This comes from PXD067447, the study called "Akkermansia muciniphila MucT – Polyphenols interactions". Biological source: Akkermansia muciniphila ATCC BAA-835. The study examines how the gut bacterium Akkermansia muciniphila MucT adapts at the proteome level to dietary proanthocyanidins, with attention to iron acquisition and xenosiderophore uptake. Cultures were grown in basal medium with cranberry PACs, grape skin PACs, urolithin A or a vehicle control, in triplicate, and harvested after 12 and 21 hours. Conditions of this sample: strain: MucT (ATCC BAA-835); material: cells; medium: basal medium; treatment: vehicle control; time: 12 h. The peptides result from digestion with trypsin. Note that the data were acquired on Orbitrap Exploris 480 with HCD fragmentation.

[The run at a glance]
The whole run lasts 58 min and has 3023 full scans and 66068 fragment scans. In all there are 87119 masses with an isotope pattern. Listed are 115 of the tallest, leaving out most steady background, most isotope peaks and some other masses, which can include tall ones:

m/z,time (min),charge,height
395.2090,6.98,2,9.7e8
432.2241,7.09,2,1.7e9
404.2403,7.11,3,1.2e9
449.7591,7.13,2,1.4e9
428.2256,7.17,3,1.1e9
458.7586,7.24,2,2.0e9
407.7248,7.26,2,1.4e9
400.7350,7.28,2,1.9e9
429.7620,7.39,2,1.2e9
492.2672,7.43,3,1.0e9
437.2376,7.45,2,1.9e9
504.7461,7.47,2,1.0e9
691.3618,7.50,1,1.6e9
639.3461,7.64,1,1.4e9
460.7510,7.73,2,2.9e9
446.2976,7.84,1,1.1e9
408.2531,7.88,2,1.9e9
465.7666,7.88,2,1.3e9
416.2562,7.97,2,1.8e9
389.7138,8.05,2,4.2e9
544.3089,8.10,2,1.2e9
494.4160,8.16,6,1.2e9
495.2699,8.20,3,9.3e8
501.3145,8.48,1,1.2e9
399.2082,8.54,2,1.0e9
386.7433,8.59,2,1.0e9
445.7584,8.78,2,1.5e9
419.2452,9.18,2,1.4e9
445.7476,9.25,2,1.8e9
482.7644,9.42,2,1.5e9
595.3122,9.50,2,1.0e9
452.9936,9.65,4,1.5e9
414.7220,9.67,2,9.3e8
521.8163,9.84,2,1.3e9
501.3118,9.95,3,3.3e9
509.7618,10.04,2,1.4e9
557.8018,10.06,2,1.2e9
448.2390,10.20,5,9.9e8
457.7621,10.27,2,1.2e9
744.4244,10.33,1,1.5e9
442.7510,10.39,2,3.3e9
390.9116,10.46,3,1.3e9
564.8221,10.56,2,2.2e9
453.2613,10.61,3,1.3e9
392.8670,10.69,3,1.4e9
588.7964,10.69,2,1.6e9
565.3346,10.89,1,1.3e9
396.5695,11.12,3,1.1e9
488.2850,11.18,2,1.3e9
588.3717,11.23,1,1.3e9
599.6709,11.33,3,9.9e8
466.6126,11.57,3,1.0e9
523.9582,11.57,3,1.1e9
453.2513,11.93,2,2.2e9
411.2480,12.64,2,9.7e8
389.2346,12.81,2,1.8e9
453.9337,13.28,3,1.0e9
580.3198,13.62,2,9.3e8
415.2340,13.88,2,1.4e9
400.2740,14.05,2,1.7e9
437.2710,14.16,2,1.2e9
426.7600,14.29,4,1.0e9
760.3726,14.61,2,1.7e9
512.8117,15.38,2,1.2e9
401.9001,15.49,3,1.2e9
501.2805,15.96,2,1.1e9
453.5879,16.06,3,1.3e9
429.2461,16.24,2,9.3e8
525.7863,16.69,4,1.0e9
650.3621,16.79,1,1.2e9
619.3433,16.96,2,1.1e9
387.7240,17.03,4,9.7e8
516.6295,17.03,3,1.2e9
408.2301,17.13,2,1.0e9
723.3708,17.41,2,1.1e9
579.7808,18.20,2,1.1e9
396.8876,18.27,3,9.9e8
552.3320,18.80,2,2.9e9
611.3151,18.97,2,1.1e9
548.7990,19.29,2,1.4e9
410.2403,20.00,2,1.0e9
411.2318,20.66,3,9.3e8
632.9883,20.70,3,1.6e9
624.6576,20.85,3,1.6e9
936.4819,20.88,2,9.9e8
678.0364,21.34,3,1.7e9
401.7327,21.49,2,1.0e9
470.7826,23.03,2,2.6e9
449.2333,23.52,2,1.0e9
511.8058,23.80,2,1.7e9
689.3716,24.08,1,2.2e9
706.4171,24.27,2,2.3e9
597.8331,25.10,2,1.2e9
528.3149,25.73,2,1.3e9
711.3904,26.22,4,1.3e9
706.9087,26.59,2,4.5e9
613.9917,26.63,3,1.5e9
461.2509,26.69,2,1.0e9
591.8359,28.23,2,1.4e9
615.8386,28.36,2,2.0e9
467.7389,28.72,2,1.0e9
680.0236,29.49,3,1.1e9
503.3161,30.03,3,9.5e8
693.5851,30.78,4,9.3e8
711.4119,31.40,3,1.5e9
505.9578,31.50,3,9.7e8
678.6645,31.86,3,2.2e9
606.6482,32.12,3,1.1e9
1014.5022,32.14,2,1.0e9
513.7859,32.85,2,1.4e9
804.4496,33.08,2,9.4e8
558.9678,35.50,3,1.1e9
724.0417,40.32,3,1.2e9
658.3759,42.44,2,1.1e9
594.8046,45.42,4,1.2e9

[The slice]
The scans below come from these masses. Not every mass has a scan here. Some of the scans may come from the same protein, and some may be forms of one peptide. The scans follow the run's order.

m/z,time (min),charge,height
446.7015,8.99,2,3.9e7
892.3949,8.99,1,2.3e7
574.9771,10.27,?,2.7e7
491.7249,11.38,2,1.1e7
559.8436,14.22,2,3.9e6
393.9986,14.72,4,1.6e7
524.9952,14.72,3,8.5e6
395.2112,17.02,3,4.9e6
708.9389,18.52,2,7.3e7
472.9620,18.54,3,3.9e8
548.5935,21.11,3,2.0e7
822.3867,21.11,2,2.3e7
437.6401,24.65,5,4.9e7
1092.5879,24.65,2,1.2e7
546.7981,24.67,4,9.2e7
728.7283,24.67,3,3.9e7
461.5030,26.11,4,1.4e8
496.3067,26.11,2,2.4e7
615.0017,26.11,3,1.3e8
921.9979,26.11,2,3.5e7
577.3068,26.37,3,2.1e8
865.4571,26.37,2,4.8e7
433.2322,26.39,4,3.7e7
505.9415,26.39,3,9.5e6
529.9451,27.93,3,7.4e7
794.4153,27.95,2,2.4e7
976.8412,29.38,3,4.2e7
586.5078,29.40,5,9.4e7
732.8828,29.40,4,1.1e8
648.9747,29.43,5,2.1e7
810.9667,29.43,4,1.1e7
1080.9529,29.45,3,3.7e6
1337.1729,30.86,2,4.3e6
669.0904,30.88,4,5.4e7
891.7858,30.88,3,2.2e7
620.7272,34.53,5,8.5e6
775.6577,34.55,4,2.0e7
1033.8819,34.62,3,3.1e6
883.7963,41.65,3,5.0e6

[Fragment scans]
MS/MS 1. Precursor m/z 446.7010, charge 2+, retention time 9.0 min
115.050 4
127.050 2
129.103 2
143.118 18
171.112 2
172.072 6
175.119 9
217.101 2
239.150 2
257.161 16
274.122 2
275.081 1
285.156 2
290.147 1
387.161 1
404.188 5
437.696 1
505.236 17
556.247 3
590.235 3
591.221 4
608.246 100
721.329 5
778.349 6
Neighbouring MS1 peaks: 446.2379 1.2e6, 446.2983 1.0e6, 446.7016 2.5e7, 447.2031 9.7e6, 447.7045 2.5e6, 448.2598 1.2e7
Hits:
#1 GGGICTNDR (secure)
From: Tryptophanase (Amuc_1995, B2UP35)
Fragment assignments: y1 (175.119); y2 (290.147); y3 (404.188); y4 (505.236); y5 (608.246); y6 (721.329); y7 (778.349); b2 (115.050); b3 (172.072); b4 (285.156); y3-17 (387.161); y5-18 (590.235); y5-17 (591.221); a4 (257.161); p-18^2 (437.696); GI-28 internal (143.118); GI internal (171.112); IC internal (217.101); GIC internal (274.122)

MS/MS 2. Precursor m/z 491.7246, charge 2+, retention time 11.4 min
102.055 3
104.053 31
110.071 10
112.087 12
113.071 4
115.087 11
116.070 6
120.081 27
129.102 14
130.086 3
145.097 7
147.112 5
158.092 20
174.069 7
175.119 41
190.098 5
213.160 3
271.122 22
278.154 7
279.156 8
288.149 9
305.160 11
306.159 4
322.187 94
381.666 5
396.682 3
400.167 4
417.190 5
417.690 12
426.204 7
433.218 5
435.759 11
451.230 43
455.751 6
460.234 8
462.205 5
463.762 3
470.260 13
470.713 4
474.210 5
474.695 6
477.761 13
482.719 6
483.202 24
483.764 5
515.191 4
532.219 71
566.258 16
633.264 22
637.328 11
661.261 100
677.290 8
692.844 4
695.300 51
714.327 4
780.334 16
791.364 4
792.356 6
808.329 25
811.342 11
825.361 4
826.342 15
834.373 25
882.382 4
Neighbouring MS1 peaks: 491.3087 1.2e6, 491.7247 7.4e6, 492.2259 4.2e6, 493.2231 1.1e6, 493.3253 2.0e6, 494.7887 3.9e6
Hits:
#1 MREDEFR (secure)
From: Tryptophanase (Amuc_1995, B2UP35)
Fragment assignments: y1 (175.119); y2 (322.187); y3 (451.230); y4 (566.258); y5 (695.300); y6^2 (426.204); b2 (288.149); b3 (417.190); b4 (532.219); b5 (661.261); b6 (808.329); y1-17 (158.092); y2-17 (305.160); y3-18 (433.218); y5-18 (677.290); y6-17 (834.373); y6-17^2 (417.690); b2-17 (271.122); b3-17 (400.167); b4-17 (515.191); a5 (633.264); a6 (780.334); p-18^2 (482.719); Imm-E (102.055); Imm-M (104.053); Imm-R-17 (112.087); Imm-F (120.081)

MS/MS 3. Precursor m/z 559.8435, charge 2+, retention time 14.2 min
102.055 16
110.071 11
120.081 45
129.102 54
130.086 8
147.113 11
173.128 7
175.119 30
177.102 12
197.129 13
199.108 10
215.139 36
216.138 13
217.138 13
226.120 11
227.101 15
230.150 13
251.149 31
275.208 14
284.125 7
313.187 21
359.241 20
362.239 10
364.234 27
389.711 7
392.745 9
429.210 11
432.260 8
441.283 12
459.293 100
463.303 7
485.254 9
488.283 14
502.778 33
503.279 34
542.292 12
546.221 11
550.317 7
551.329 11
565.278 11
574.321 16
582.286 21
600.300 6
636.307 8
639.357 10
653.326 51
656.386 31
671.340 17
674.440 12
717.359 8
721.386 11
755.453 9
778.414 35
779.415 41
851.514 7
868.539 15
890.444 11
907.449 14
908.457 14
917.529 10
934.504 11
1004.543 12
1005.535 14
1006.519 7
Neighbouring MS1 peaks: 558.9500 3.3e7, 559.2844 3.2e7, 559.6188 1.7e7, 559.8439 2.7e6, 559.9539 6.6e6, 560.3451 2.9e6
Hits:
#1 LHLVPVERR (secure)
From: Tryptophanase (Amuc_1995, B2UP35)
Fragment assignments: y1 (175.119); y5 (656.386); y6 (755.453); y7 (868.539); b2 (251.149); b3 (364.234); b4 (463.303); y5-17 (639.357); y7-17 (851.514); p-17^2 (551.329); Imm-E (102.055); Imm-H (110.071)
Likely interfering peptide: ELNKDAPEGFDPSKK [z=3] - y1 (147.113); y2 (275.208); y3 (362.239); y4 (459.293); y5 (574.321); b5 (600.300); b6 (671.340); y6 (721.386); y7 (778.414); y8 (907.449)

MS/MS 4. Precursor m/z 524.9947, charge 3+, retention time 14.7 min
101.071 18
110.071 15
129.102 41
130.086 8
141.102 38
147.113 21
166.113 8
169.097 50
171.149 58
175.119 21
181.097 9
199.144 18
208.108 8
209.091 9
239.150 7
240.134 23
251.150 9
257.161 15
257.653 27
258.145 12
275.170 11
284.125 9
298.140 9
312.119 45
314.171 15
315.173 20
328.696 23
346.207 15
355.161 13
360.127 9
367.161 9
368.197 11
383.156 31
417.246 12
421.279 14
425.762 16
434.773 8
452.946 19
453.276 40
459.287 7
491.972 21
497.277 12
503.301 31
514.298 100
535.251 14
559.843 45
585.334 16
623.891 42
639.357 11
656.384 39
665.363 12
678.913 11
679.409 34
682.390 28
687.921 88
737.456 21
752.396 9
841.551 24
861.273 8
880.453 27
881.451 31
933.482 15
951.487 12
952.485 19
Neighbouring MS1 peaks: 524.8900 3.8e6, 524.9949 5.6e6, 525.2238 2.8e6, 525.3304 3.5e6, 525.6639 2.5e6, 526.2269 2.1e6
Hits:
#1 VVQKLHLVPVERR (secure)
From: Tryptophanase (Amuc_1995, B2UP35)
Fragment assignments: y1 (175.119); y2^2 (166.113); y5 (656.384); y5^2 (328.696); y7^2 (434.773); y8^2 (503.301); y9^2 (559.843); y10^2 (623.891); y11^2 (687.921); y12^2 (737.456); y12^3 (491.972); b2 (199.144); y5-17 (639.357); y11-18^2 (678.913); y11-17^2 (679.409); a2 (171.149); Imm-Q (101.071); Imm-H (110.071)

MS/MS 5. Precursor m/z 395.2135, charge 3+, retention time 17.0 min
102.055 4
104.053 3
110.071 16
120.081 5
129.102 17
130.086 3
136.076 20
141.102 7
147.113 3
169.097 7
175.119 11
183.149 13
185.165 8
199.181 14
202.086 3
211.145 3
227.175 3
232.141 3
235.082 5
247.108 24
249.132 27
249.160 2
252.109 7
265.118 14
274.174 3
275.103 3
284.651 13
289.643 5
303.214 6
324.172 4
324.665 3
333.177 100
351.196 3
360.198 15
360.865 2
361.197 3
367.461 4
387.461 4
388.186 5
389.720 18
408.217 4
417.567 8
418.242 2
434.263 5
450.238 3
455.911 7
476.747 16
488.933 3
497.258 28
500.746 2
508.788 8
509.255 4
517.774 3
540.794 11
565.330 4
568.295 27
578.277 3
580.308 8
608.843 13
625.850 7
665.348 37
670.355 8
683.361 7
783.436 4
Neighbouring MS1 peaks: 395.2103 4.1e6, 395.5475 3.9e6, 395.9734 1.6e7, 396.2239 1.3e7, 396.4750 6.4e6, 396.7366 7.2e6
Hits:
#1 EYLLPAHQGR (secure)
From: Tryptophanase (Amuc_1995, B2UP35)
Fragment assignments: y1 (175.119); y2 (232.141); y3 (360.198); y4 (497.258); y4^2 (249.132); y5 (568.295); y5^2 (284.651); y6 (665.348); y6^2 (333.177); y7^2 (389.720); b8^2 (476.747); y6-17^2 (324.665); b2-18 (275.103); b3-18 (388.186); a1 (102.055); a2 (265.118); PA-28 internal (141.102); PA internal (169.097); LP-28 internal (183.149); LL-28 internal (199.181); LP internal (211.145); LL internal (227.175); Imm-H (110.071); Imm-Y (136.076)

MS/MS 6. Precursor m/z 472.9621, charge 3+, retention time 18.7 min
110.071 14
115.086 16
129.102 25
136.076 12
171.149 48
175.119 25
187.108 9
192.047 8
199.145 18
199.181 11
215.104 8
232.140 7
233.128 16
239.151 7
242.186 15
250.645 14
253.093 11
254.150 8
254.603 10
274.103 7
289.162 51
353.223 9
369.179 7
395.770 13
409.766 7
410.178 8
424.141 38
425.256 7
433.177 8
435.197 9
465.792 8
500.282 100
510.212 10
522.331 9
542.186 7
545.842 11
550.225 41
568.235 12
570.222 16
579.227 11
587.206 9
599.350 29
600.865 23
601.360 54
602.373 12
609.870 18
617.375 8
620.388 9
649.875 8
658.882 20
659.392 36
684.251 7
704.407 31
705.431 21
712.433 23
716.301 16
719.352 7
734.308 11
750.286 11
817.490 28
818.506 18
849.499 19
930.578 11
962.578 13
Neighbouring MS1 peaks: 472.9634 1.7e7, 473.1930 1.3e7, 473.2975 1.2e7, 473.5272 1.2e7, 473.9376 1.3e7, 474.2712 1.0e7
Compared with scan 4, the neutral mass is about 156.10 Da lighter. Shared peaks include that scan's b2 and y1. Shifted by that mass, divided by the ion's charge: that scan's y5 to 500.282 (y4 here), y5^2 to 250.645 (y4^2 here), y8^2 to 425.256 (y7^2 here), y10^2 to 545.842 (y9^2 here), y11^2 to 609.870 (y10^2 here).
Hits:
#1 VVQKLHLVPVER (secure)
From: Tryptophanase (Amuc_1995, B2UP35)
Fragment assignments: y1 (175.119); y4 (500.282); y4^2 (250.645); y5 (599.350); y6 (712.433); y7 (849.499); y7^2 (425.256); y8 (962.578); y9^2 (545.842); y10^2 (609.870); b2 (199.145); b6 (705.431); b6^2 (353.223); b7^2 (409.766); y10-18^2 (600.865); y10-17^2 (601.360); a2 (171.149); KL internal (242.186); Imm-H (110.071)
Likely interfering peptide: VDGTLLLSADKKR [z=3] - b2 (215.104); y5 (617.375); y6 (704.407); y7 (817.490); y8 (930.578)

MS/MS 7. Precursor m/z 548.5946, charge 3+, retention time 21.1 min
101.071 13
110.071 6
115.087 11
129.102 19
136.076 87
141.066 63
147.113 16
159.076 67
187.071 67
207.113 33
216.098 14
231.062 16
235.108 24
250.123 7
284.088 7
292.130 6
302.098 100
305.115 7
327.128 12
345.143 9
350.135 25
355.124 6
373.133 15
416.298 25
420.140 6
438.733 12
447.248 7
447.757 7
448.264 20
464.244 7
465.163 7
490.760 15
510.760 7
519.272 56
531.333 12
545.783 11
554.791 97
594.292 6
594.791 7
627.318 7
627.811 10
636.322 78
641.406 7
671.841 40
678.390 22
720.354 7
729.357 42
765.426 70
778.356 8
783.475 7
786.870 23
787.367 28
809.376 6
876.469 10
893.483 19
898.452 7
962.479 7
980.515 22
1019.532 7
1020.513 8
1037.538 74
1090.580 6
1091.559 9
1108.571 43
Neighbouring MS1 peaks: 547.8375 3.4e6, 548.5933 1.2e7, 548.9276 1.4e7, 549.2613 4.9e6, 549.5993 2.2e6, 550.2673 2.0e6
Hits:
#1 ADDAYAGSQSFDRLK (secure)
From: Tryptophanase (Amuc_1995, B2UP35)
Fragment assignments: y1 (147.113); y3 (416.298); y5 (678.390); y6 (765.426); y7 (893.483); y7^2 (447.248); y8 (980.515); y8^2 (490.760); y9 (1037.538); y9^2 (519.272); y10 (1108.571); y10^2 (554.791); y11^2 (636.322); y12^2 (671.841); y13^2 (729.357); y14^2 (786.870); b2 (187.071); b3 (302.098); b4 (373.133); y1-18 (129.102); y7-17^2 (438.733); y9-18 (1019.532); y9-17 (1020.513); y9-17^2 (510.760); y10-18^2 (545.783); y11-18^2 (627.318); y11-17^2 (627.811); y13-18^2 (720.354); y14-17^2 (778.356); b3-18 (284.088); b4-18 (355.124); a2 (159.076); a4 (345.143); AY-28 internal (207.113); SQ internal (216.098); DD internal (231.062); AY internal (235.108); YAG internal (292.130); DAY internal (350.135); DDAY internal (465.163); Imm-Q (101.071); Imm-Y (136.076); y14^2 M+1 (787.367)

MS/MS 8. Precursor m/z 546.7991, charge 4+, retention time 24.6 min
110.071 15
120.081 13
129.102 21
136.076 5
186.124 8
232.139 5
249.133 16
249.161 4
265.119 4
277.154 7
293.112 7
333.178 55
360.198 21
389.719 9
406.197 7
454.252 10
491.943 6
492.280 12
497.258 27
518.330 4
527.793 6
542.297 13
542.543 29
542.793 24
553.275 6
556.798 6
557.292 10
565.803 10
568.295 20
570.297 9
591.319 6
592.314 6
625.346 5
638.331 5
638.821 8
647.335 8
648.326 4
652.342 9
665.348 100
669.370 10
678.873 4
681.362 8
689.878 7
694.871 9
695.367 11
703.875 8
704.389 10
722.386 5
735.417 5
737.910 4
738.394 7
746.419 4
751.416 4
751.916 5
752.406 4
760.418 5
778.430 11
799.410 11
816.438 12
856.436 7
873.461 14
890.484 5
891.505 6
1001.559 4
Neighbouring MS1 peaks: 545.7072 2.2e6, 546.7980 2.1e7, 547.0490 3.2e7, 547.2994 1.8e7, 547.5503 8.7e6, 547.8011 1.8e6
Compared with scan 5, the neutral mass is about 1000.55 Da heavier. The peaks in common include scan 5's y2, y3, y4, y4^2, y5, y6, y6^2 and y7^2.
Hits:
#1 QAVRDVFGKEYLLPAHQGR (secure)
From: Tryptophanase (Amuc_1995, B2UP35)
Fragment assignments: y2 (232.139); y3 (360.198); y4 (497.258); y4^2 (249.133); y5 (568.295); y6 (665.348); y6^2 (333.178); y7 (778.430); y7^2 (389.719); y8 (891.505); y9^2 (527.793); y10^2 (592.314); b5 (570.297); b6 (669.370); b7 (816.438); b8 (873.461); b9 (1001.559); b10^2 (565.803); b11^2 (647.335); b12^2 (703.875); b13^2 (760.418); y6-17 (648.326); b5-17 (553.275); b6-17 (652.342); b7-17 (799.410); b8-17 (856.436); b9-18^2 (492.280); b10-18^2 (556.798); b10-17^2 (557.292); b11-18^2 (638.331); b11-17^2 (638.821); b12-18^2 (694.871); b12-17^2 (695.367); b13-18^2 (751.416); p-18^4 (542.297); p-17^4 (542.543); GK internal (186.124); YL-28 internal (249.161); EY-28 internal (265.119); YL internal (277.154); EY internal (293.112); EYL internal (406.197); Imm-H (110.071); Imm-F (120.081); Imm-Y (136.076); p-17^4 M+1 (542.793); b13-18^2 M+1 (751.916)

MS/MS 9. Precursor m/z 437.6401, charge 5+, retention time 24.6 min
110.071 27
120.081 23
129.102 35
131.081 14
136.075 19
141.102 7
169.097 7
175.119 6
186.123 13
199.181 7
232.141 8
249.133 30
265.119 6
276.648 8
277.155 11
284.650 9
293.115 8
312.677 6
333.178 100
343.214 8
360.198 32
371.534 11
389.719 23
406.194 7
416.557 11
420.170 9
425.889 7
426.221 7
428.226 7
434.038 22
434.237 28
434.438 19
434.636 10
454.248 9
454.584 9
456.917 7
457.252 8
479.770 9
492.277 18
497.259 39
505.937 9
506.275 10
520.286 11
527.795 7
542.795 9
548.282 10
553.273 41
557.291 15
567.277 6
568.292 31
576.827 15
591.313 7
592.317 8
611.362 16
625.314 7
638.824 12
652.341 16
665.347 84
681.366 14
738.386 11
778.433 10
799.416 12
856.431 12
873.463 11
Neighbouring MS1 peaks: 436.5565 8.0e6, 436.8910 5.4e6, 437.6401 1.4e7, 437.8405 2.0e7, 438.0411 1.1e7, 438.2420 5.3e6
The same neutral mass as scan 8, in a different charge state and at about the same time. Recurring here: scan 8's y4^2, y5, y6, y6^2, y7, y7^2, y9^2 and y10^2.
Hits:
#1 QAVRDVFGKEYLLPAHQGR (secure)
From: Tryptophanase (Amuc_1995, B2UP35)
Fragment assignments: y1 (175.119); y2 (232.141); y3 (360.198); y4 (497.259); y4^2 (249.133); y5 (568.292); y5^2 (284.650); y6 (665.347); y6^2 (333.178); y7 (778.433); y7^2 (389.719); y9^2 (527.795); y10^2 (592.317); y12^3 (456.917); y13^3 (505.937); b8 (873.463); b5-17 (553.273); b5-18^2 (276.648); b6-17 (652.341); b7-17 (799.416); b8-17 (856.431); b8-18^2 (428.226); b9-18^2 (492.277); b10-17^2 (557.291); b11-17^2 (638.824); p-18^5 (434.038); p-17^5 (434.237); PA-28 internal (141.102); PA internal (169.097); GK internal (186.123); EY-28 internal (265.119); YL internal (277.155); EY internal (293.115); EYL internal (406.194); Imm-H (110.071); Imm-F (120.081); Imm-Y (136.075); p-17^5 M+1 (434.438); p-17^5 M+2 (434.636); y12^3 M+1 (457.252); y13^3 M+1 (506.275)

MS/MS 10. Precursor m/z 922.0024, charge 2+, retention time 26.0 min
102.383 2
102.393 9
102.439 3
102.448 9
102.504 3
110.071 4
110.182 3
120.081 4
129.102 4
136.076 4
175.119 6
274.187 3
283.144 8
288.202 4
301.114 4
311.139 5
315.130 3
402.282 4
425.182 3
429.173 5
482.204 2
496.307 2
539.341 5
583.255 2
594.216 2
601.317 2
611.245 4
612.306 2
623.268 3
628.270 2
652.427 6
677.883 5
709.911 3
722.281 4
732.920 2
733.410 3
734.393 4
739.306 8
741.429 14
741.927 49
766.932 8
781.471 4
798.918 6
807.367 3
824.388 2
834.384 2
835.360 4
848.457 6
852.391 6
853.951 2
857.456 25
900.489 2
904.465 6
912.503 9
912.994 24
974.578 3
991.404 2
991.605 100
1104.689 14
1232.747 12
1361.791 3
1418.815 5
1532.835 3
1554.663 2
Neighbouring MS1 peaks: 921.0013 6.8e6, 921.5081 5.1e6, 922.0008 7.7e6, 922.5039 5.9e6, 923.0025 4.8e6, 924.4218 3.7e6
Hits:
#1 FYNGEQIPLELHKVR (secure)
From: Tryptophanase (Amuc_1995, B2UP35)
Fragment assignments: y1 (175.119); y2 (274.187); y3 (402.282); y4 (539.341); y5 (652.427); y6 (781.471); y8 (991.605); y8^2 (496.307); y9 (1104.689); y10 (1232.747); y11 (1361.791); y12 (1418.815); y12^2 (709.911); y13^2 (766.932); y14^2 (848.457); b2 (311.139); b3 (425.182); b4 (482.204); b5 (611.245); b6 (739.306); b7 (852.391); y8-17 (974.578); b5-17 (594.216); b6-17 (722.281); b7-18 (834.384); b7-17 (835.360); a2 (283.144); a5 (583.255); a7 (824.388); p-18^2 (912.994); NGE internal (301.114); GEQ internal (315.130); NGEQ internal (429.173); Imm-H (110.071); Imm-F (120.081); Imm-Y (136.076)

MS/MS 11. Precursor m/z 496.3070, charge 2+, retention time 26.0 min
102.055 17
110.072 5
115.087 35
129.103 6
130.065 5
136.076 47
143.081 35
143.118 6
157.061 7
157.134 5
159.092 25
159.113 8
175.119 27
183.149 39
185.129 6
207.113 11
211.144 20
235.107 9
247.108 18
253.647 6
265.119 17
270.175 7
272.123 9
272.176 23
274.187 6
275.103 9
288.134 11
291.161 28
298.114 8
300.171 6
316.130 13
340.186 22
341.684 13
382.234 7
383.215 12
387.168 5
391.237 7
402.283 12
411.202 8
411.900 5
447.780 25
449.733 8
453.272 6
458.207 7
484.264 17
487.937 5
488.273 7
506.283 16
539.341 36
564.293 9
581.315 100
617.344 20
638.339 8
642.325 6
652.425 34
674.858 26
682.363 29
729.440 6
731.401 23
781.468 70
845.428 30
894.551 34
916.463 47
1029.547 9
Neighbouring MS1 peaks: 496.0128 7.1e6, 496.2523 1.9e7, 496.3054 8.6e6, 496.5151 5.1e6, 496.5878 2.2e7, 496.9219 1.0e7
Relative to scan 10, the neutral mass is about 851.39 Da lighter. The two peak together, so the shorter may have broken off the longer in the ion source. The peaks in common include that scan's y1, y2, y3, y4, y5 and y6.
Hits:
#1 PLELHKVR (secure)
From: Tryptophanase (Amuc_1995, B2UP35)
Fragment assignments: y1 (175.119); y2 (274.187); y3 (402.283); y4 (539.341); y4^2 (270.175); y5 (652.425); y6 (781.468); y6^2 (391.237); y7 (894.551); y7^2 (447.780); b2 (211.144); b3 (340.186); b4 (453.272); y6-18^2 (382.234); a2 (183.149); Imm-E (102.055); Imm-H (110.072)

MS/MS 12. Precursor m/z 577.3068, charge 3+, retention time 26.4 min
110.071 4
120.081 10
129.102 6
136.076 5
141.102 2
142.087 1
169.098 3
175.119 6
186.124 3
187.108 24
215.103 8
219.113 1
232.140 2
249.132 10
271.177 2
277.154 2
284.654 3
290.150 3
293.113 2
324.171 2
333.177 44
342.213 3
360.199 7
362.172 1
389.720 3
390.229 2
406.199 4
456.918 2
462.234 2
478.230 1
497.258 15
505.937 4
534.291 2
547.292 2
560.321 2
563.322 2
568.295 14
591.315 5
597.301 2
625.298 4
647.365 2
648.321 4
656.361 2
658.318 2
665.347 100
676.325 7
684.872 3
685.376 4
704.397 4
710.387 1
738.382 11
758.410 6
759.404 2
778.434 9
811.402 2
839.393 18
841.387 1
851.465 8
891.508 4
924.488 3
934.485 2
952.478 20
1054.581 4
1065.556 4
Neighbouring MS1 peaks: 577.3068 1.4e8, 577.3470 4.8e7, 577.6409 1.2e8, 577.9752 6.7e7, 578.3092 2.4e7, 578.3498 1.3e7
Against scan 9, this peptide measures about 454.27 Da lighter. The peaks in common include scan 9's y5, y5^2, y6, y6^2, y7, y7^2, y12^3 and y13^3.
Hits:
#1 DVFGKEYLLPAHQGR (secure)
From: Tryptophanase (Amuc_1995, B2UP35)
Fragment assignments: y1 (175.119); y2 (232.140); y3 (360.199); y4 (497.258); y4^2 (249.132); y5 (568.295); y5^2 (284.654); y6 (665.347); y6^2 (333.177); y7 (778.434); y7^2 (389.720); y8 (891.508); y9 (1054.581); y11^2 (656.361); y12^2 (684.872); y12^3 (456.918); y13^2 (758.410); y13^3 (505.937); b2 (215.103); b3 (362.172); b5 (547.292); b6 (676.325); b7 (839.393); b8 (952.478); b9 (1065.556); y6-17 (648.321); b6-18 (658.318); a2 (187.108); a7 (811.402); a8 (924.488); PA-28 internal (141.102); PA internal (169.098); GK internal (186.124); YL internal (277.154); EY internal (293.113); EYL internal (406.199); FGKE internal (462.234); GKEY internal (478.230); KEYL internal (534.291); Imm-H (110.071); Imm-F (120.081); Imm-Y (136.076); y12^2 M+1 (685.376)

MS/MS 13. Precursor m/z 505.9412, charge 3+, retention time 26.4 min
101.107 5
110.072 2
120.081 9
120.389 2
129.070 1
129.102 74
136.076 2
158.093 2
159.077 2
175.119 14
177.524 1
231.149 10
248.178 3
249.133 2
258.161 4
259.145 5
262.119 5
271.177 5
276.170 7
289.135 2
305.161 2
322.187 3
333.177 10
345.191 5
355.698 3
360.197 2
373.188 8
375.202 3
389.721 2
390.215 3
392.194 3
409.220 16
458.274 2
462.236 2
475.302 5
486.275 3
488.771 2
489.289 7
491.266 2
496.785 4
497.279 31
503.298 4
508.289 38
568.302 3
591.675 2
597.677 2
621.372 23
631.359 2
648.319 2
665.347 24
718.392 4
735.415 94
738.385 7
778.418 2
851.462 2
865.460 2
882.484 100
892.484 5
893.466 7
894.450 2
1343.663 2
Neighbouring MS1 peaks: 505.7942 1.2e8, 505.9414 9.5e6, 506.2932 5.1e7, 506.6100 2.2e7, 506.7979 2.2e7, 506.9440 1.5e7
Relative to scan 12, the neutral mass is about 214.10 Da lighter. The two peak together, so the shorter may have broken off the longer in the ion source. The peaks in common include scan 12's y1, y3, y4^2, y5, y6, y6^2, y7 and y7^2. Moved by the same mass: scan 12's b6 to 462.236 (b4 here), b8 to 738.385 (b6 here), b9 to 851.462 (b7 here).
Hits:
#1 FGKEYLLPAHQGR (probable)
From: Tryptophanase (Amuc_1995, B2UP35)
Fragment assignments: y1 (175.119); y3 (360.197); y4^2 (249.133); y5 (568.302); y6 (665.347); y6^2 (333.177); y7 (778.418); y7^2 (389.721); b4 (462.236); b6 (738.385); b7 (851.462); y1-17 (158.093); y6-17 (648.319); Imm-K (101.107); Imm-H (110.072); Imm-F (120.081); Imm-Y (136.076)

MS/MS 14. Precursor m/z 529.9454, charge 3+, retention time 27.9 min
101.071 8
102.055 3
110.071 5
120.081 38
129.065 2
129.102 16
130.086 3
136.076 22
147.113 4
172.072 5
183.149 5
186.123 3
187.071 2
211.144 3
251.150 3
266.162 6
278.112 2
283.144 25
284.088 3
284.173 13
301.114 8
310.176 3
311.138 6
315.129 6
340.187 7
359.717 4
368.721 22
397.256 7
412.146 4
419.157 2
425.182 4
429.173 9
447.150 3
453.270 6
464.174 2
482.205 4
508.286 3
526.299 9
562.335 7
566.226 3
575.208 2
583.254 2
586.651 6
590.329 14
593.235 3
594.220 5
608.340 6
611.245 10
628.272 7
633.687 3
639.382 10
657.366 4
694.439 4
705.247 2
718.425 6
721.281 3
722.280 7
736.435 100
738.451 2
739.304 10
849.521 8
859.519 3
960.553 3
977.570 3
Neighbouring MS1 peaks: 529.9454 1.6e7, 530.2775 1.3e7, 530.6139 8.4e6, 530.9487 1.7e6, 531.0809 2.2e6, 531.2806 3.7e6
Against scan 10, the neutral mass is about 255.18 Da lighter. Recurring here: that scan's b2, b3, b4, b5 and b6. Shifted by that mass, divided by the ion's charge: scan 10's y4 to 284.173 (y2 here), y5 to 397.256 (y3 here), y6 to 526.299 (y4 here), y8 to 736.435 (y6 here), y8^2 to 368.721 (y6^2 here).
Hits:
#1 FYNGEQIPLELHK (secure)
From: Tryptophanase (Amuc_1995, B2UP35)
Fragment assignments: y1 (147.113); y2 (284.173); y3 (397.256); y4 (526.299); y5 (639.382); y6 (736.435); y6^2 (368.721); y7 (849.521); y8 (977.570); b2 (311.138); b3 (425.182); b4 (482.205); b5 (611.245); b6 (739.304); y1-18 (129.102); y1-17 (130.086); y2-18 (266.162); y4-18 (508.286); y6-18 (718.425); y6-18^2 (359.717); y8-17 (960.553); b5-18 (593.235); b5-17 (594.220); b6-17 (722.280); a2 (283.144); a5 (583.254); NG internal (172.072); IP-28 internal (183.149); GE internal (187.071); IP internal (211.144); LH internal (251.150); YN internal (278.112); NGE internal (301.114); GEQ internal (315.129); PLE internal (340.187); NGEQ internal (429.173); IPLE internal (453.270); YNGE internal (464.174); PLELH internal (590.329); Imm-Q (101.071); Imm-E (102.055); Imm-H (110.071); Imm-F (120.081); Imm-Y (136.076)

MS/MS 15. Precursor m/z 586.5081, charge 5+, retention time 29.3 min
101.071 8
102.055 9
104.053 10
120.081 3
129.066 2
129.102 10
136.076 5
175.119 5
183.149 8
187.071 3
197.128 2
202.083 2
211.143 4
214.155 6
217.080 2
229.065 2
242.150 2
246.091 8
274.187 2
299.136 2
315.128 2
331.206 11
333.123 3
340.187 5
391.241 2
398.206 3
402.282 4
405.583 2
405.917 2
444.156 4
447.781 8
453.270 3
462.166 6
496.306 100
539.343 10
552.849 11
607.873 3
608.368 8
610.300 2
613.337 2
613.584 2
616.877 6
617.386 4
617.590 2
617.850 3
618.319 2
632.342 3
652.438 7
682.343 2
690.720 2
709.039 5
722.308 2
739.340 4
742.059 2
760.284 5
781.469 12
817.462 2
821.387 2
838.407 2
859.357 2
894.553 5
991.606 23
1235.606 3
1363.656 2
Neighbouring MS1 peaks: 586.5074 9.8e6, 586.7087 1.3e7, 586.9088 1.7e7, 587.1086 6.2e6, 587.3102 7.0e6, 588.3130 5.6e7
Relative to scan 10, this peptide measures about 1085.51 Da heavier. Shared peaks include scan 10's y1, y2, y3, y4, y6, y8 and y8^2.
Hits:
#1 MNSEPSNVVKFYNGEQIPLELHKVR (secure)
From: Tryptophanase (Amuc_1995, B2UP35)
Fragment assignments: y1 (175.119); y2 (274.187); y3 (402.282); y4 (539.343); y6 (781.469); y6^2 (391.241); y7 (894.553); y7^2 (447.781); y8 (991.606); y8^2 (496.306); y8^3 (331.206); y9^2 (552.849); y10^2 (616.877); y17^3 (690.720); b2 (246.091); b3 (333.123); b4 (462.166); b8 (859.357); y10-18^2 (607.873); y10-17^2 (608.368); b2-17 (229.065); b4-18 (444.156); IP-28 internal (183.149); GE internal (187.071); NS internal (202.083); IP internal (211.143); QI-28 internal (214.155); SE internal (217.080); QI internal (242.150); PSN internal (299.136); GEQ internal (315.128); PLE internal (340.187); PSNV internal (398.206); IPLE internal (453.270); Imm-Q (101.071); Imm-E (102.055); Imm-M (104.053); Imm-F (120.081); Imm-Y (136.076)

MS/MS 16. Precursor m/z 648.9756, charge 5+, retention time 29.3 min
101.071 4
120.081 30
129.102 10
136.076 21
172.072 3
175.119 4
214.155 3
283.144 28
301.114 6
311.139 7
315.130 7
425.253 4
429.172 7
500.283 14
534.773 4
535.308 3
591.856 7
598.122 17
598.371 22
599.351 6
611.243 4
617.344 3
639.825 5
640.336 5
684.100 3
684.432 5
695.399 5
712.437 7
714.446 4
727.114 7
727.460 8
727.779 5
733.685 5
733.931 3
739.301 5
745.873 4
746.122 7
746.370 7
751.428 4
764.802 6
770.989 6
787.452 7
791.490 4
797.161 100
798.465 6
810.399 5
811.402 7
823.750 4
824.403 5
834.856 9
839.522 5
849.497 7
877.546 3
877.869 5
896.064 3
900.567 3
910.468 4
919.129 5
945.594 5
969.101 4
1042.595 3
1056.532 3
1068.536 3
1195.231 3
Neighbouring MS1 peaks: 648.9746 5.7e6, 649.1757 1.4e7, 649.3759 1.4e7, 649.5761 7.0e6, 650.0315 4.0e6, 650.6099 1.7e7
Compared with scan 10, the neutral mass is about 1397.85 Da heavier. Shared peaks include scan 10's b2, b5, b6 and y1. Moved by the same mass, divided by the ion's charge: that scan's y8^2 to 1195.231 (y20^2 here).
Hits:
#1 FYNGEQIPLELHKVRVVQKLHLVPVER (secure)
From: Tryptophanase (Amuc_1995, B2UP35)
Fragment assignments: y1 (175.119); y4 (500.283); y5 (599.351); y6 (712.437); y7 (849.497); y7^2 (425.253); y15^2 (900.567); y16^2 (969.101); y17^3 (684.100); y18^3 (727.114); y19^3 (764.802); y20^2 (1195.231); y20^3 (797.161); y21^3 (834.856); y22^3 (877.546); b2 (311.139); b5 (611.243); b6 (739.301); y6-17 (695.399); a2 (283.144); NG internal (172.072); NGE internal (301.114); GEQ internal (315.130); NGEQ internal (429.172); Imm-Q (101.071); Imm-F (120.081); Imm-Y (136.076); y17^3 M+1 (684.432)

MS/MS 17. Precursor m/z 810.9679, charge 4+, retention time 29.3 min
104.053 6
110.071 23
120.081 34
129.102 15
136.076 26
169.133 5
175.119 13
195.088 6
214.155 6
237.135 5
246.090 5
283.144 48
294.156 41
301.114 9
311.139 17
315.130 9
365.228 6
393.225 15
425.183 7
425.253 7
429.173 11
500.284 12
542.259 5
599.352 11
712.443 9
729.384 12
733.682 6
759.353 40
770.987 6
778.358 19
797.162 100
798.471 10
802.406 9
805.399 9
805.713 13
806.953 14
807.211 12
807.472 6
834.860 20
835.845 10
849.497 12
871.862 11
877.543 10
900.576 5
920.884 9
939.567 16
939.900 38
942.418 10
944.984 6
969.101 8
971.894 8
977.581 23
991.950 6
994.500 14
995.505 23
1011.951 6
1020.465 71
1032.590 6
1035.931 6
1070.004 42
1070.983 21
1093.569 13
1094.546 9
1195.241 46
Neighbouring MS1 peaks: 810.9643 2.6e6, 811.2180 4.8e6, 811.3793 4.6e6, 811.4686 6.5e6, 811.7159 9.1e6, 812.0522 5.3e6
The same neutral mass as scan 16, in a different charge state and at about the same time. Recurring here: scan 16's y7, y7^2, y15^2, y16^2, y20^2, y20^3, y21^3 and y22^3.
Hits:
#1 FYNGEQIPLELHKVRVVQKLHLVPVER (probable)
From: Tryptophanase (Amuc_1995, B2UP35)
Fragment assignments: y1 (175.119); y4 (500.284); y5 (599.352); y6 (712.443); y7 (849.497); y7^2 (425.253); y15^2 (900.576); y16^2 (969.101); y20^2 (1195.241); y20^3 (797.162); y21^3 (834.860); y22^3 (877.543); y24^3 (939.567); y25^3 (977.581); b2 (311.139); b3 (425.183); a2 (283.144); NGE internal (301.114); GEQ internal (315.130); NGEQ internal (429.173); Imm-H (110.071); Imm-F (120.081); Imm-Y (136.076); y24^3 M+1 (939.900)

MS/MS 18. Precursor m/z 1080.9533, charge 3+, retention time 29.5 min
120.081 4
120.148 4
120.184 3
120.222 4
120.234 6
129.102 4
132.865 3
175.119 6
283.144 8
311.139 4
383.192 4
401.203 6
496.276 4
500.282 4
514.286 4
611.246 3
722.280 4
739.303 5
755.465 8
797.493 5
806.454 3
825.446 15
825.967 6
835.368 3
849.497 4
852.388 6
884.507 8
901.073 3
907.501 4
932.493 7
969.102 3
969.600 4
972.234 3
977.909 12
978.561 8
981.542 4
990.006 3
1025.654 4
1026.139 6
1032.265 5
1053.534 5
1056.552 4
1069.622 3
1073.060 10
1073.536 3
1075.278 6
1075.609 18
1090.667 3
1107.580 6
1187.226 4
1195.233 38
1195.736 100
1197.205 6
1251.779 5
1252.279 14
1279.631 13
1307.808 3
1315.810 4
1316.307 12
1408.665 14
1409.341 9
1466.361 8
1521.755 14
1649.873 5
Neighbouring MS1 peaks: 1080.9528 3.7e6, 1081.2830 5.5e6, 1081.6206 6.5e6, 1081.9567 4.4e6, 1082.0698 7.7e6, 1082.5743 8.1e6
The same neutral mass as scan 16, in a different charge state and at about the same time. Shared peaks include scan 16's b2, b5, b6, y1, y4, y7, y16^2 and y20^2.
Hits:
#1 FYNGEQIPLELHKVRVVQKLHLVPVER (probable)
From: Tryptophanase (Amuc_1995, B2UP35)
Fragment assignments: y1 (175.119); y4 (500.282); y7 (849.497); y9 (1090.667); y16^2 (969.102); y17^2 (1025.654); y20^2 (1195.233); y21^2 (1251.779); y22^2 (1315.810); b2 (311.139); b5 (611.246); b6 (739.303); b7 (852.388); b6-17 (722.280); b7-17 (835.368); a2 (283.144); p-17^3 (1075.278); Imm-F (120.081); y16^2 M+1 (969.600); p-17^3 M+1 (1075.609); y20^2 M+1 (1195.736); y21^2 M+1 (1252.279); y22^2 M+1 (1316.307)

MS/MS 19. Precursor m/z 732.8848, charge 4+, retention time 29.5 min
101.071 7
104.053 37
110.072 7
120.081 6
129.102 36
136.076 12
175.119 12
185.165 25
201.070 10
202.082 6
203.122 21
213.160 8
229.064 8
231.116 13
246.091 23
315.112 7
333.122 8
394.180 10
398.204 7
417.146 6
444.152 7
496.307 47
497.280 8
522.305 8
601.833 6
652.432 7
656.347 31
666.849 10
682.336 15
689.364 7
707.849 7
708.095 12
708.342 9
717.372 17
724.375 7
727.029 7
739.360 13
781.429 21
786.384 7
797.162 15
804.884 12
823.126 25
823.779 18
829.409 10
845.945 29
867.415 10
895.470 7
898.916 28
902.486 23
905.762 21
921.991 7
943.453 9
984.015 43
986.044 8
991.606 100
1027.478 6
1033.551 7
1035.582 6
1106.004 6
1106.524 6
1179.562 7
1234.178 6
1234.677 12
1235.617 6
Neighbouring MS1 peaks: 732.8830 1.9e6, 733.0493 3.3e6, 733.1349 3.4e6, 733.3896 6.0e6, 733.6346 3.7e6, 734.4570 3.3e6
Same neutral mass as scan 15, in a different charge state and at about the same time. Recurring here: scan 15's b2, b3, y1, y8 and y8^2.
Hits:
#1 MNSEPSNVVKFYNGEQIPLELHKVR (probable)
From: Tryptophanase (Amuc_1995, B2UP35)
Fragment assignments: y1 (175.119); y5 (652.432); y8 (991.606); y8^2 (496.307); y15^2 (921.991); y16^2 (986.044); y17^2 (1035.582); y21^2 (1234.178); y21^3 (823.126); b2 (246.091); b3 (333.122); b2-17 (229.064); b3-18 (315.112); b4-18 (444.152); PSNV internal (398.204); Imm-Q (101.071); Imm-M (104.053); Imm-H (110.072); Imm-F (120.081); Imm-Y (136.076); y21^2 M+1 (1234.677)

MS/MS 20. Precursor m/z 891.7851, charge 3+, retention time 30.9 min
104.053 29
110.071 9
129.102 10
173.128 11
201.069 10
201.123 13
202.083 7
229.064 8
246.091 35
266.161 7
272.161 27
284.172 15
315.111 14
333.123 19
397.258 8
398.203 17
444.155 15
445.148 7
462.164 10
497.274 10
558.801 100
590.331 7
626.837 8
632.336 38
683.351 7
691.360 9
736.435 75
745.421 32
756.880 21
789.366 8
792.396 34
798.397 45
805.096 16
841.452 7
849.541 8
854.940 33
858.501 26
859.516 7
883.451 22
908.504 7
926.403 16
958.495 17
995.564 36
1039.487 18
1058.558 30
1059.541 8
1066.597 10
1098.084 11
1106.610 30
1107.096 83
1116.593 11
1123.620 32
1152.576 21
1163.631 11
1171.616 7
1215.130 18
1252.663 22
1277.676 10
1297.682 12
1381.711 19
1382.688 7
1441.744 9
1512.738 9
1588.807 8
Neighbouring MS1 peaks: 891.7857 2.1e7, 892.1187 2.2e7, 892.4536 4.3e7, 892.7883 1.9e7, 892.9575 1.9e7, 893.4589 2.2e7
Against scan 15, the neutral mass is about 255.17 Da lighter. Shared peaks include scan 15's b2, b3 and b4. Shifted by that mass: that scan's y4 to 284.172 (y2 here), y8 to 736.435 (y6 here).
Hits:
#1 MNSEPSNVVKFYNGEQIPLELHK (probable)
From: Tryptophanase (Amuc_1995, B2UP35)
Fragment assignments: y2 (284.172); y3 (397.258); y6 (736.435); y9 (1106.610); y10 (1163.631); y11 (1277.676); b2 (246.091); b3 (333.123); b4 (462.164); y1-18 (129.102); y2-18 (266.161); y19-17^2 (1098.084); b2-17 (229.064); b3-18 (315.111); b4-18 (444.155); PSNV internal (398.203); PSNVV internal (497.274); PLELH internal (590.331); Imm-M (104.053); Imm-H (110.071)

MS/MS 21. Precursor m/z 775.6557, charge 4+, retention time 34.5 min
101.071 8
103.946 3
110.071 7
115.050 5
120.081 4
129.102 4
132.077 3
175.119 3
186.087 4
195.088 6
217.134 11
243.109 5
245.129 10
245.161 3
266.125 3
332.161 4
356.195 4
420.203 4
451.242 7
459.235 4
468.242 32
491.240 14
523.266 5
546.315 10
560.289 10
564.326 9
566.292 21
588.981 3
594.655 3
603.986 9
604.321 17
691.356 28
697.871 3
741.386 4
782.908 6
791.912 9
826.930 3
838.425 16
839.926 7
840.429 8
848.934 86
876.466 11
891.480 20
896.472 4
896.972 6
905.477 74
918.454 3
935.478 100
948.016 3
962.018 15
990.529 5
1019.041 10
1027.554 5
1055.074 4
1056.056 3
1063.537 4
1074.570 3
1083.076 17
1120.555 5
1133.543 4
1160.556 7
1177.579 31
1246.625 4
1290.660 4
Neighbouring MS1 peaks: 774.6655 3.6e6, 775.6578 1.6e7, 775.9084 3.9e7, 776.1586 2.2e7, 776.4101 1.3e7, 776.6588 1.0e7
Hits:
#1 HGAGKIPFVRMEASTNLIGGQPFSIANMR (secure)
From: Tryptophanase (Amuc_1995, B2UP35)
Fragment assignments: y1 (175.119); y3 (420.203); y4 (491.240); y5 (604.321); y6 (691.356); y7 (838.425); y8 (935.478); y8^2 (468.242); y9 (1063.537); y10 (1120.555); y11 (1177.579); y12 (1290.660); b2 (195.088); b3 (266.125); b5 (451.242); b6 (564.326); b13^2 (697.871); b14^2 (741.386); b15^2 (791.912); b16^2 (848.934); b16^3 (566.292); b17^2 (905.477); b17^3 (603.986); b18^2 (962.018); b19^2 (990.529); b20^2 (1019.041); b21^2 (1083.076); y8-17 (918.454); y8-18^2 (459.235); y9-18^2 (523.266); y11-17 (1160.556); b6-18 (546.315); b15-18^2 (782.908); b16-18^2 (839.926); b17-18^2 (896.472); GG internal (115.050); GQ internal (186.087); PF-28 internal (217.134); GGQ internal (243.109); PF internal (245.129); PFS internal (332.161); IGGQ internal (356.195); Imm-Q (101.071); Imm-H (110.071); Imm-F (120.081); b16-18^2 M+1 (840.429); b17-18^2 M+1 (896.972)

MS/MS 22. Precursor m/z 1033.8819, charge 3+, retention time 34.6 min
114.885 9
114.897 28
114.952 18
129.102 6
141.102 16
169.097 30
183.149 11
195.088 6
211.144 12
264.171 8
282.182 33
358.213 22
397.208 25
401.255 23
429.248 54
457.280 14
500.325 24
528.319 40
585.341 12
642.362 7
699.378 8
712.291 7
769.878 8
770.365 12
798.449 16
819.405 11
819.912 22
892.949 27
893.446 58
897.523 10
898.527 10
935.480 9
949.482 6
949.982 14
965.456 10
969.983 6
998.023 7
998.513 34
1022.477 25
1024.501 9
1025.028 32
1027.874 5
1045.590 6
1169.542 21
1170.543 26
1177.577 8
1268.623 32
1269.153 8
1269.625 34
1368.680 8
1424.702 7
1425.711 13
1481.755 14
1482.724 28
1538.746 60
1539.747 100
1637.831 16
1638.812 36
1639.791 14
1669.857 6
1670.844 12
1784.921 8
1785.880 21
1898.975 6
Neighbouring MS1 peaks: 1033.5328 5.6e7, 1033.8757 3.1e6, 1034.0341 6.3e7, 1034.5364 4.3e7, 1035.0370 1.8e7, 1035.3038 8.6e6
Same neutral mass as scan 21, in a different charge state and at about the same time. Recurring here: scan 21's b2, y8 and y11.
Hits:
#1 HGAGKIPFVRMEASTNLIGGQPFSIANMR (uncertain)
From: Tryptophanase (Amuc_1995, B2UP35), if the peptide is right
Fragment assignments: y8 (935.480); y11 (1177.577); y23^2 (1268.623); b2 (195.088); b14 (1481.755); b10-18 (1045.590); p-18^3 (1027.874)
Likely interfering peptide: APIFVGGGVVFGPRPCDYSK [z=2] - b2 (169.097); b3 (282.182); y3 (397.208); b4 (429.248); b5 (528.319); b6 (585.341); b7 (642.362); b8 (699.378); y6 (712.291); b9 (798.449); b10 (897.523); y8 (965.456); y9 (1022.477); y10 (1169.542); y13 (1424.702); y15 (1538.746); b17 (1669.857)

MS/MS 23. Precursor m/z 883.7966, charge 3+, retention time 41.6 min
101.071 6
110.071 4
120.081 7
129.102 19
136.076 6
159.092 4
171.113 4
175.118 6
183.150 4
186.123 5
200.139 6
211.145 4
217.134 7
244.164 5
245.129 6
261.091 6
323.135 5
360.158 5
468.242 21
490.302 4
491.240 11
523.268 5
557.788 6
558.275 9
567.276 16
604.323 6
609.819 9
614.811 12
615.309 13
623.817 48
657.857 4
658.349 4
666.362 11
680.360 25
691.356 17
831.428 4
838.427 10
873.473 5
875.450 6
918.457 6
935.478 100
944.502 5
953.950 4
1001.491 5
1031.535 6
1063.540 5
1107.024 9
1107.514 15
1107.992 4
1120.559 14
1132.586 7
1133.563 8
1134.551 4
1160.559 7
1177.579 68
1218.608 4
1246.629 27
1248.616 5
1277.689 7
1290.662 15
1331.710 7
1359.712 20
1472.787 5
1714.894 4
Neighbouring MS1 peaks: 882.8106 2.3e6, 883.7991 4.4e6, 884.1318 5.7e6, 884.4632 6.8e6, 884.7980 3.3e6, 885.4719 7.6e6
Against scan 21, the neutral mass is about 450.23 Da lighter. Recurring here: that scan's y6, y7, y8, y8^2, y9, y10, y11 and y12. Moved by the same mass, divided by the ion's charge: that scan's b16^2 to 623.817 (b11^2 here), b17^2 to 680.360 (b12^2 here).
Hits:
#1 IPFVRMEASTNLIGGQPFSIANMR (secure)
From: Tryptophanase (Amuc_1995, B2UP35)
Fragment assignments: y1 (175.118); y4 (491.240); y5 (604.323); y6 (691.356); y7 (838.427); y8 (935.478); y8^2 (468.242); y9 (1063.540); y10 (1120.559); y11 (1177.579); y12 (1290.662); b2 (211.145); b7 (873.473); b8 (944.502); b9 (1031.535); b10 (1132.586); b11 (1246.629); b11^2 (623.817); b12 (1359.712); b12^2 (680.360); b13 (1472.787); b16 (1714.894); y8-17 (918.457); y9-18^2 (523.268); y11-17 (1160.559); b10-18^2 (557.788); b11-18^2 (614.811); b11-17^2 (615.309); a2 (183.150); a12 (1331.710); IG internal (171.113); PF-28 internal (217.134); PF internal (245.129); ME internal (261.091); Imm-Q (101.071); Imm-F (120.081)

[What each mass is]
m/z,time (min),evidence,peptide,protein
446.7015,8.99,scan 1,GGGICTNDR,Tryptophanase (B2UP35)
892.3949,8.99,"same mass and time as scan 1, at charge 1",GGGICTNDR,Tryptophanase (B2UP35)
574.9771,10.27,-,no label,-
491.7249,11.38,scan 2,MREDEFR,Tryptophanase (B2UP35)
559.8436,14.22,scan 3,LHLVPVERR,Tryptophanase (B2UP35)
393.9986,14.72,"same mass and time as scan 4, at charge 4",VVQKLHLVPVERR,Tryptophanase (B2UP35)
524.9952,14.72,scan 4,VVQKLHLVPVERR,Tryptophanase (B2UP35)
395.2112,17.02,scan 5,EYLLPAHQGR,Tryptophanase (B2UP35)
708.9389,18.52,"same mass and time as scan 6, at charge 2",VVQKLHLVPVER,Tryptophanase (B2UP35)
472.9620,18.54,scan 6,VVQKLHLVPVER,Tryptophanase (B2UP35)
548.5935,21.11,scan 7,ADDAYAGSQSFDRLK,Tryptophanase (B2UP35)
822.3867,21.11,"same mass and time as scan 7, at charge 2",ADDAYAGSQSFDRLK,Tryptophanase (B2UP35)
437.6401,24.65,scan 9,QAVRDVFGKEYLLPAHQGR,Tryptophanase (B2UP35)
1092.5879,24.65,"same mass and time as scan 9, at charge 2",QAVRDVFGKEYLLPAHQGR,Tryptophanase (B2UP35)
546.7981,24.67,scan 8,QAVRDVFGKEYLLPAHQGR,Tryptophanase (B2UP35)
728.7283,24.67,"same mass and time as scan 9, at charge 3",QAVRDVFGKEYLLPAHQGR,Tryptophanase (B2UP35)
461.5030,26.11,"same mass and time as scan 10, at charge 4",FYNGEQIPLELHKVR,Tryptophanase (B2UP35)
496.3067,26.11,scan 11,PLELHKVR,Tryptophanase (B2UP35)
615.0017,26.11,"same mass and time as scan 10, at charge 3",FYNGEQIPLELHKVR,Tryptophanase (B2UP35)
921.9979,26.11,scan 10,FYNGEQIPLELHKVR,Tryptophanase (B2UP35)
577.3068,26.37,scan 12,DVFGKEYLLPAHQGR,Tryptophanase (B2UP35)
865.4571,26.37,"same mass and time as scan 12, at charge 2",DVFGKEYLLPAHQGR,Tryptophanase (B2UP35)
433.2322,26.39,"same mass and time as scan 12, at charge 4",DVFGKEYLLPAHQGR,Tryptophanase (B2UP35)
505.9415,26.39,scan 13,FGKEYLLPAHQGR,Tryptophanase (B2UP35)
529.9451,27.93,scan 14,FYNGEQIPLELHK,Tryptophanase (B2UP35)
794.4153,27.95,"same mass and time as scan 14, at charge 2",FYNGEQIPLELHK,Tryptophanase (B2UP35)
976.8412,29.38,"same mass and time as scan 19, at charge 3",MNSEPSNVVKFYNGEQIPLELHKVR,Tryptophanase (B2UP35)
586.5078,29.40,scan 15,MNSEPSNVVKFYNGEQIPLELHKVR,Tryptophanase (B2UP35)
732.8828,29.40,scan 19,MNSEPSNVVKFYNGEQIPLELHKVR,Tryptophanase (B2UP35)
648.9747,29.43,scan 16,FYNGEQIPLELHKVRVVQKLHLVPVER,Tryptophanase (B2UP35)
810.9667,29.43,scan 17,FYNGEQIPLELHKVRVVQKLHLVPVER,Tryptophanase (B2UP35)
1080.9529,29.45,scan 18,FYNGEQIPLELHKVRVVQKLHLVPVER,Tryptophanase (B2UP35)
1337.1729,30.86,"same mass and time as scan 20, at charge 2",MNSEPSNVVKFYNGEQIPLELHK,Tryptophanase (B2UP35)
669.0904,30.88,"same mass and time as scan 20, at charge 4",MNSEPSNVVKFYNGEQIPLELHK,Tryptophanase (B2UP35)
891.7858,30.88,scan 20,MNSEPSNVVKFYNGEQIPLELHK,Tryptophanase (B2UP35)
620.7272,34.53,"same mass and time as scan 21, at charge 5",HGAGKIPFVRMEASTNLIGGQPFSIANMR,Tryptophanase (B2UP35)
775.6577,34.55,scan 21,HGAGKIPFVRMEASTNLIGGQPFSIANMR,Tryptophanase (B2UP35)
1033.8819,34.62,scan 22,HGAGKIPFVRMEASTNLIGGQPFSIANMR (uncertain),"Tryptophanase (B2UP35), if the peptide is right"
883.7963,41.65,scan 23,IPFVRMEASTNLIGGQPFSIANMR,Tryptophanase (B2UP35)

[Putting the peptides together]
- Scans 1, 2, 3, 4, 5, 6, 7, 8, 9, 10, 11, 12, 13, 14, 15, 16, 17, 18, 19, 20, 21 and 23: 18 peptides of Tryptophanase (Amuc_1995, B2UP35). These scans cover residues 1-38, 81-114, 184-212, 241-247 and 277-285 of its 487 residues. Scan 22 may belong here too.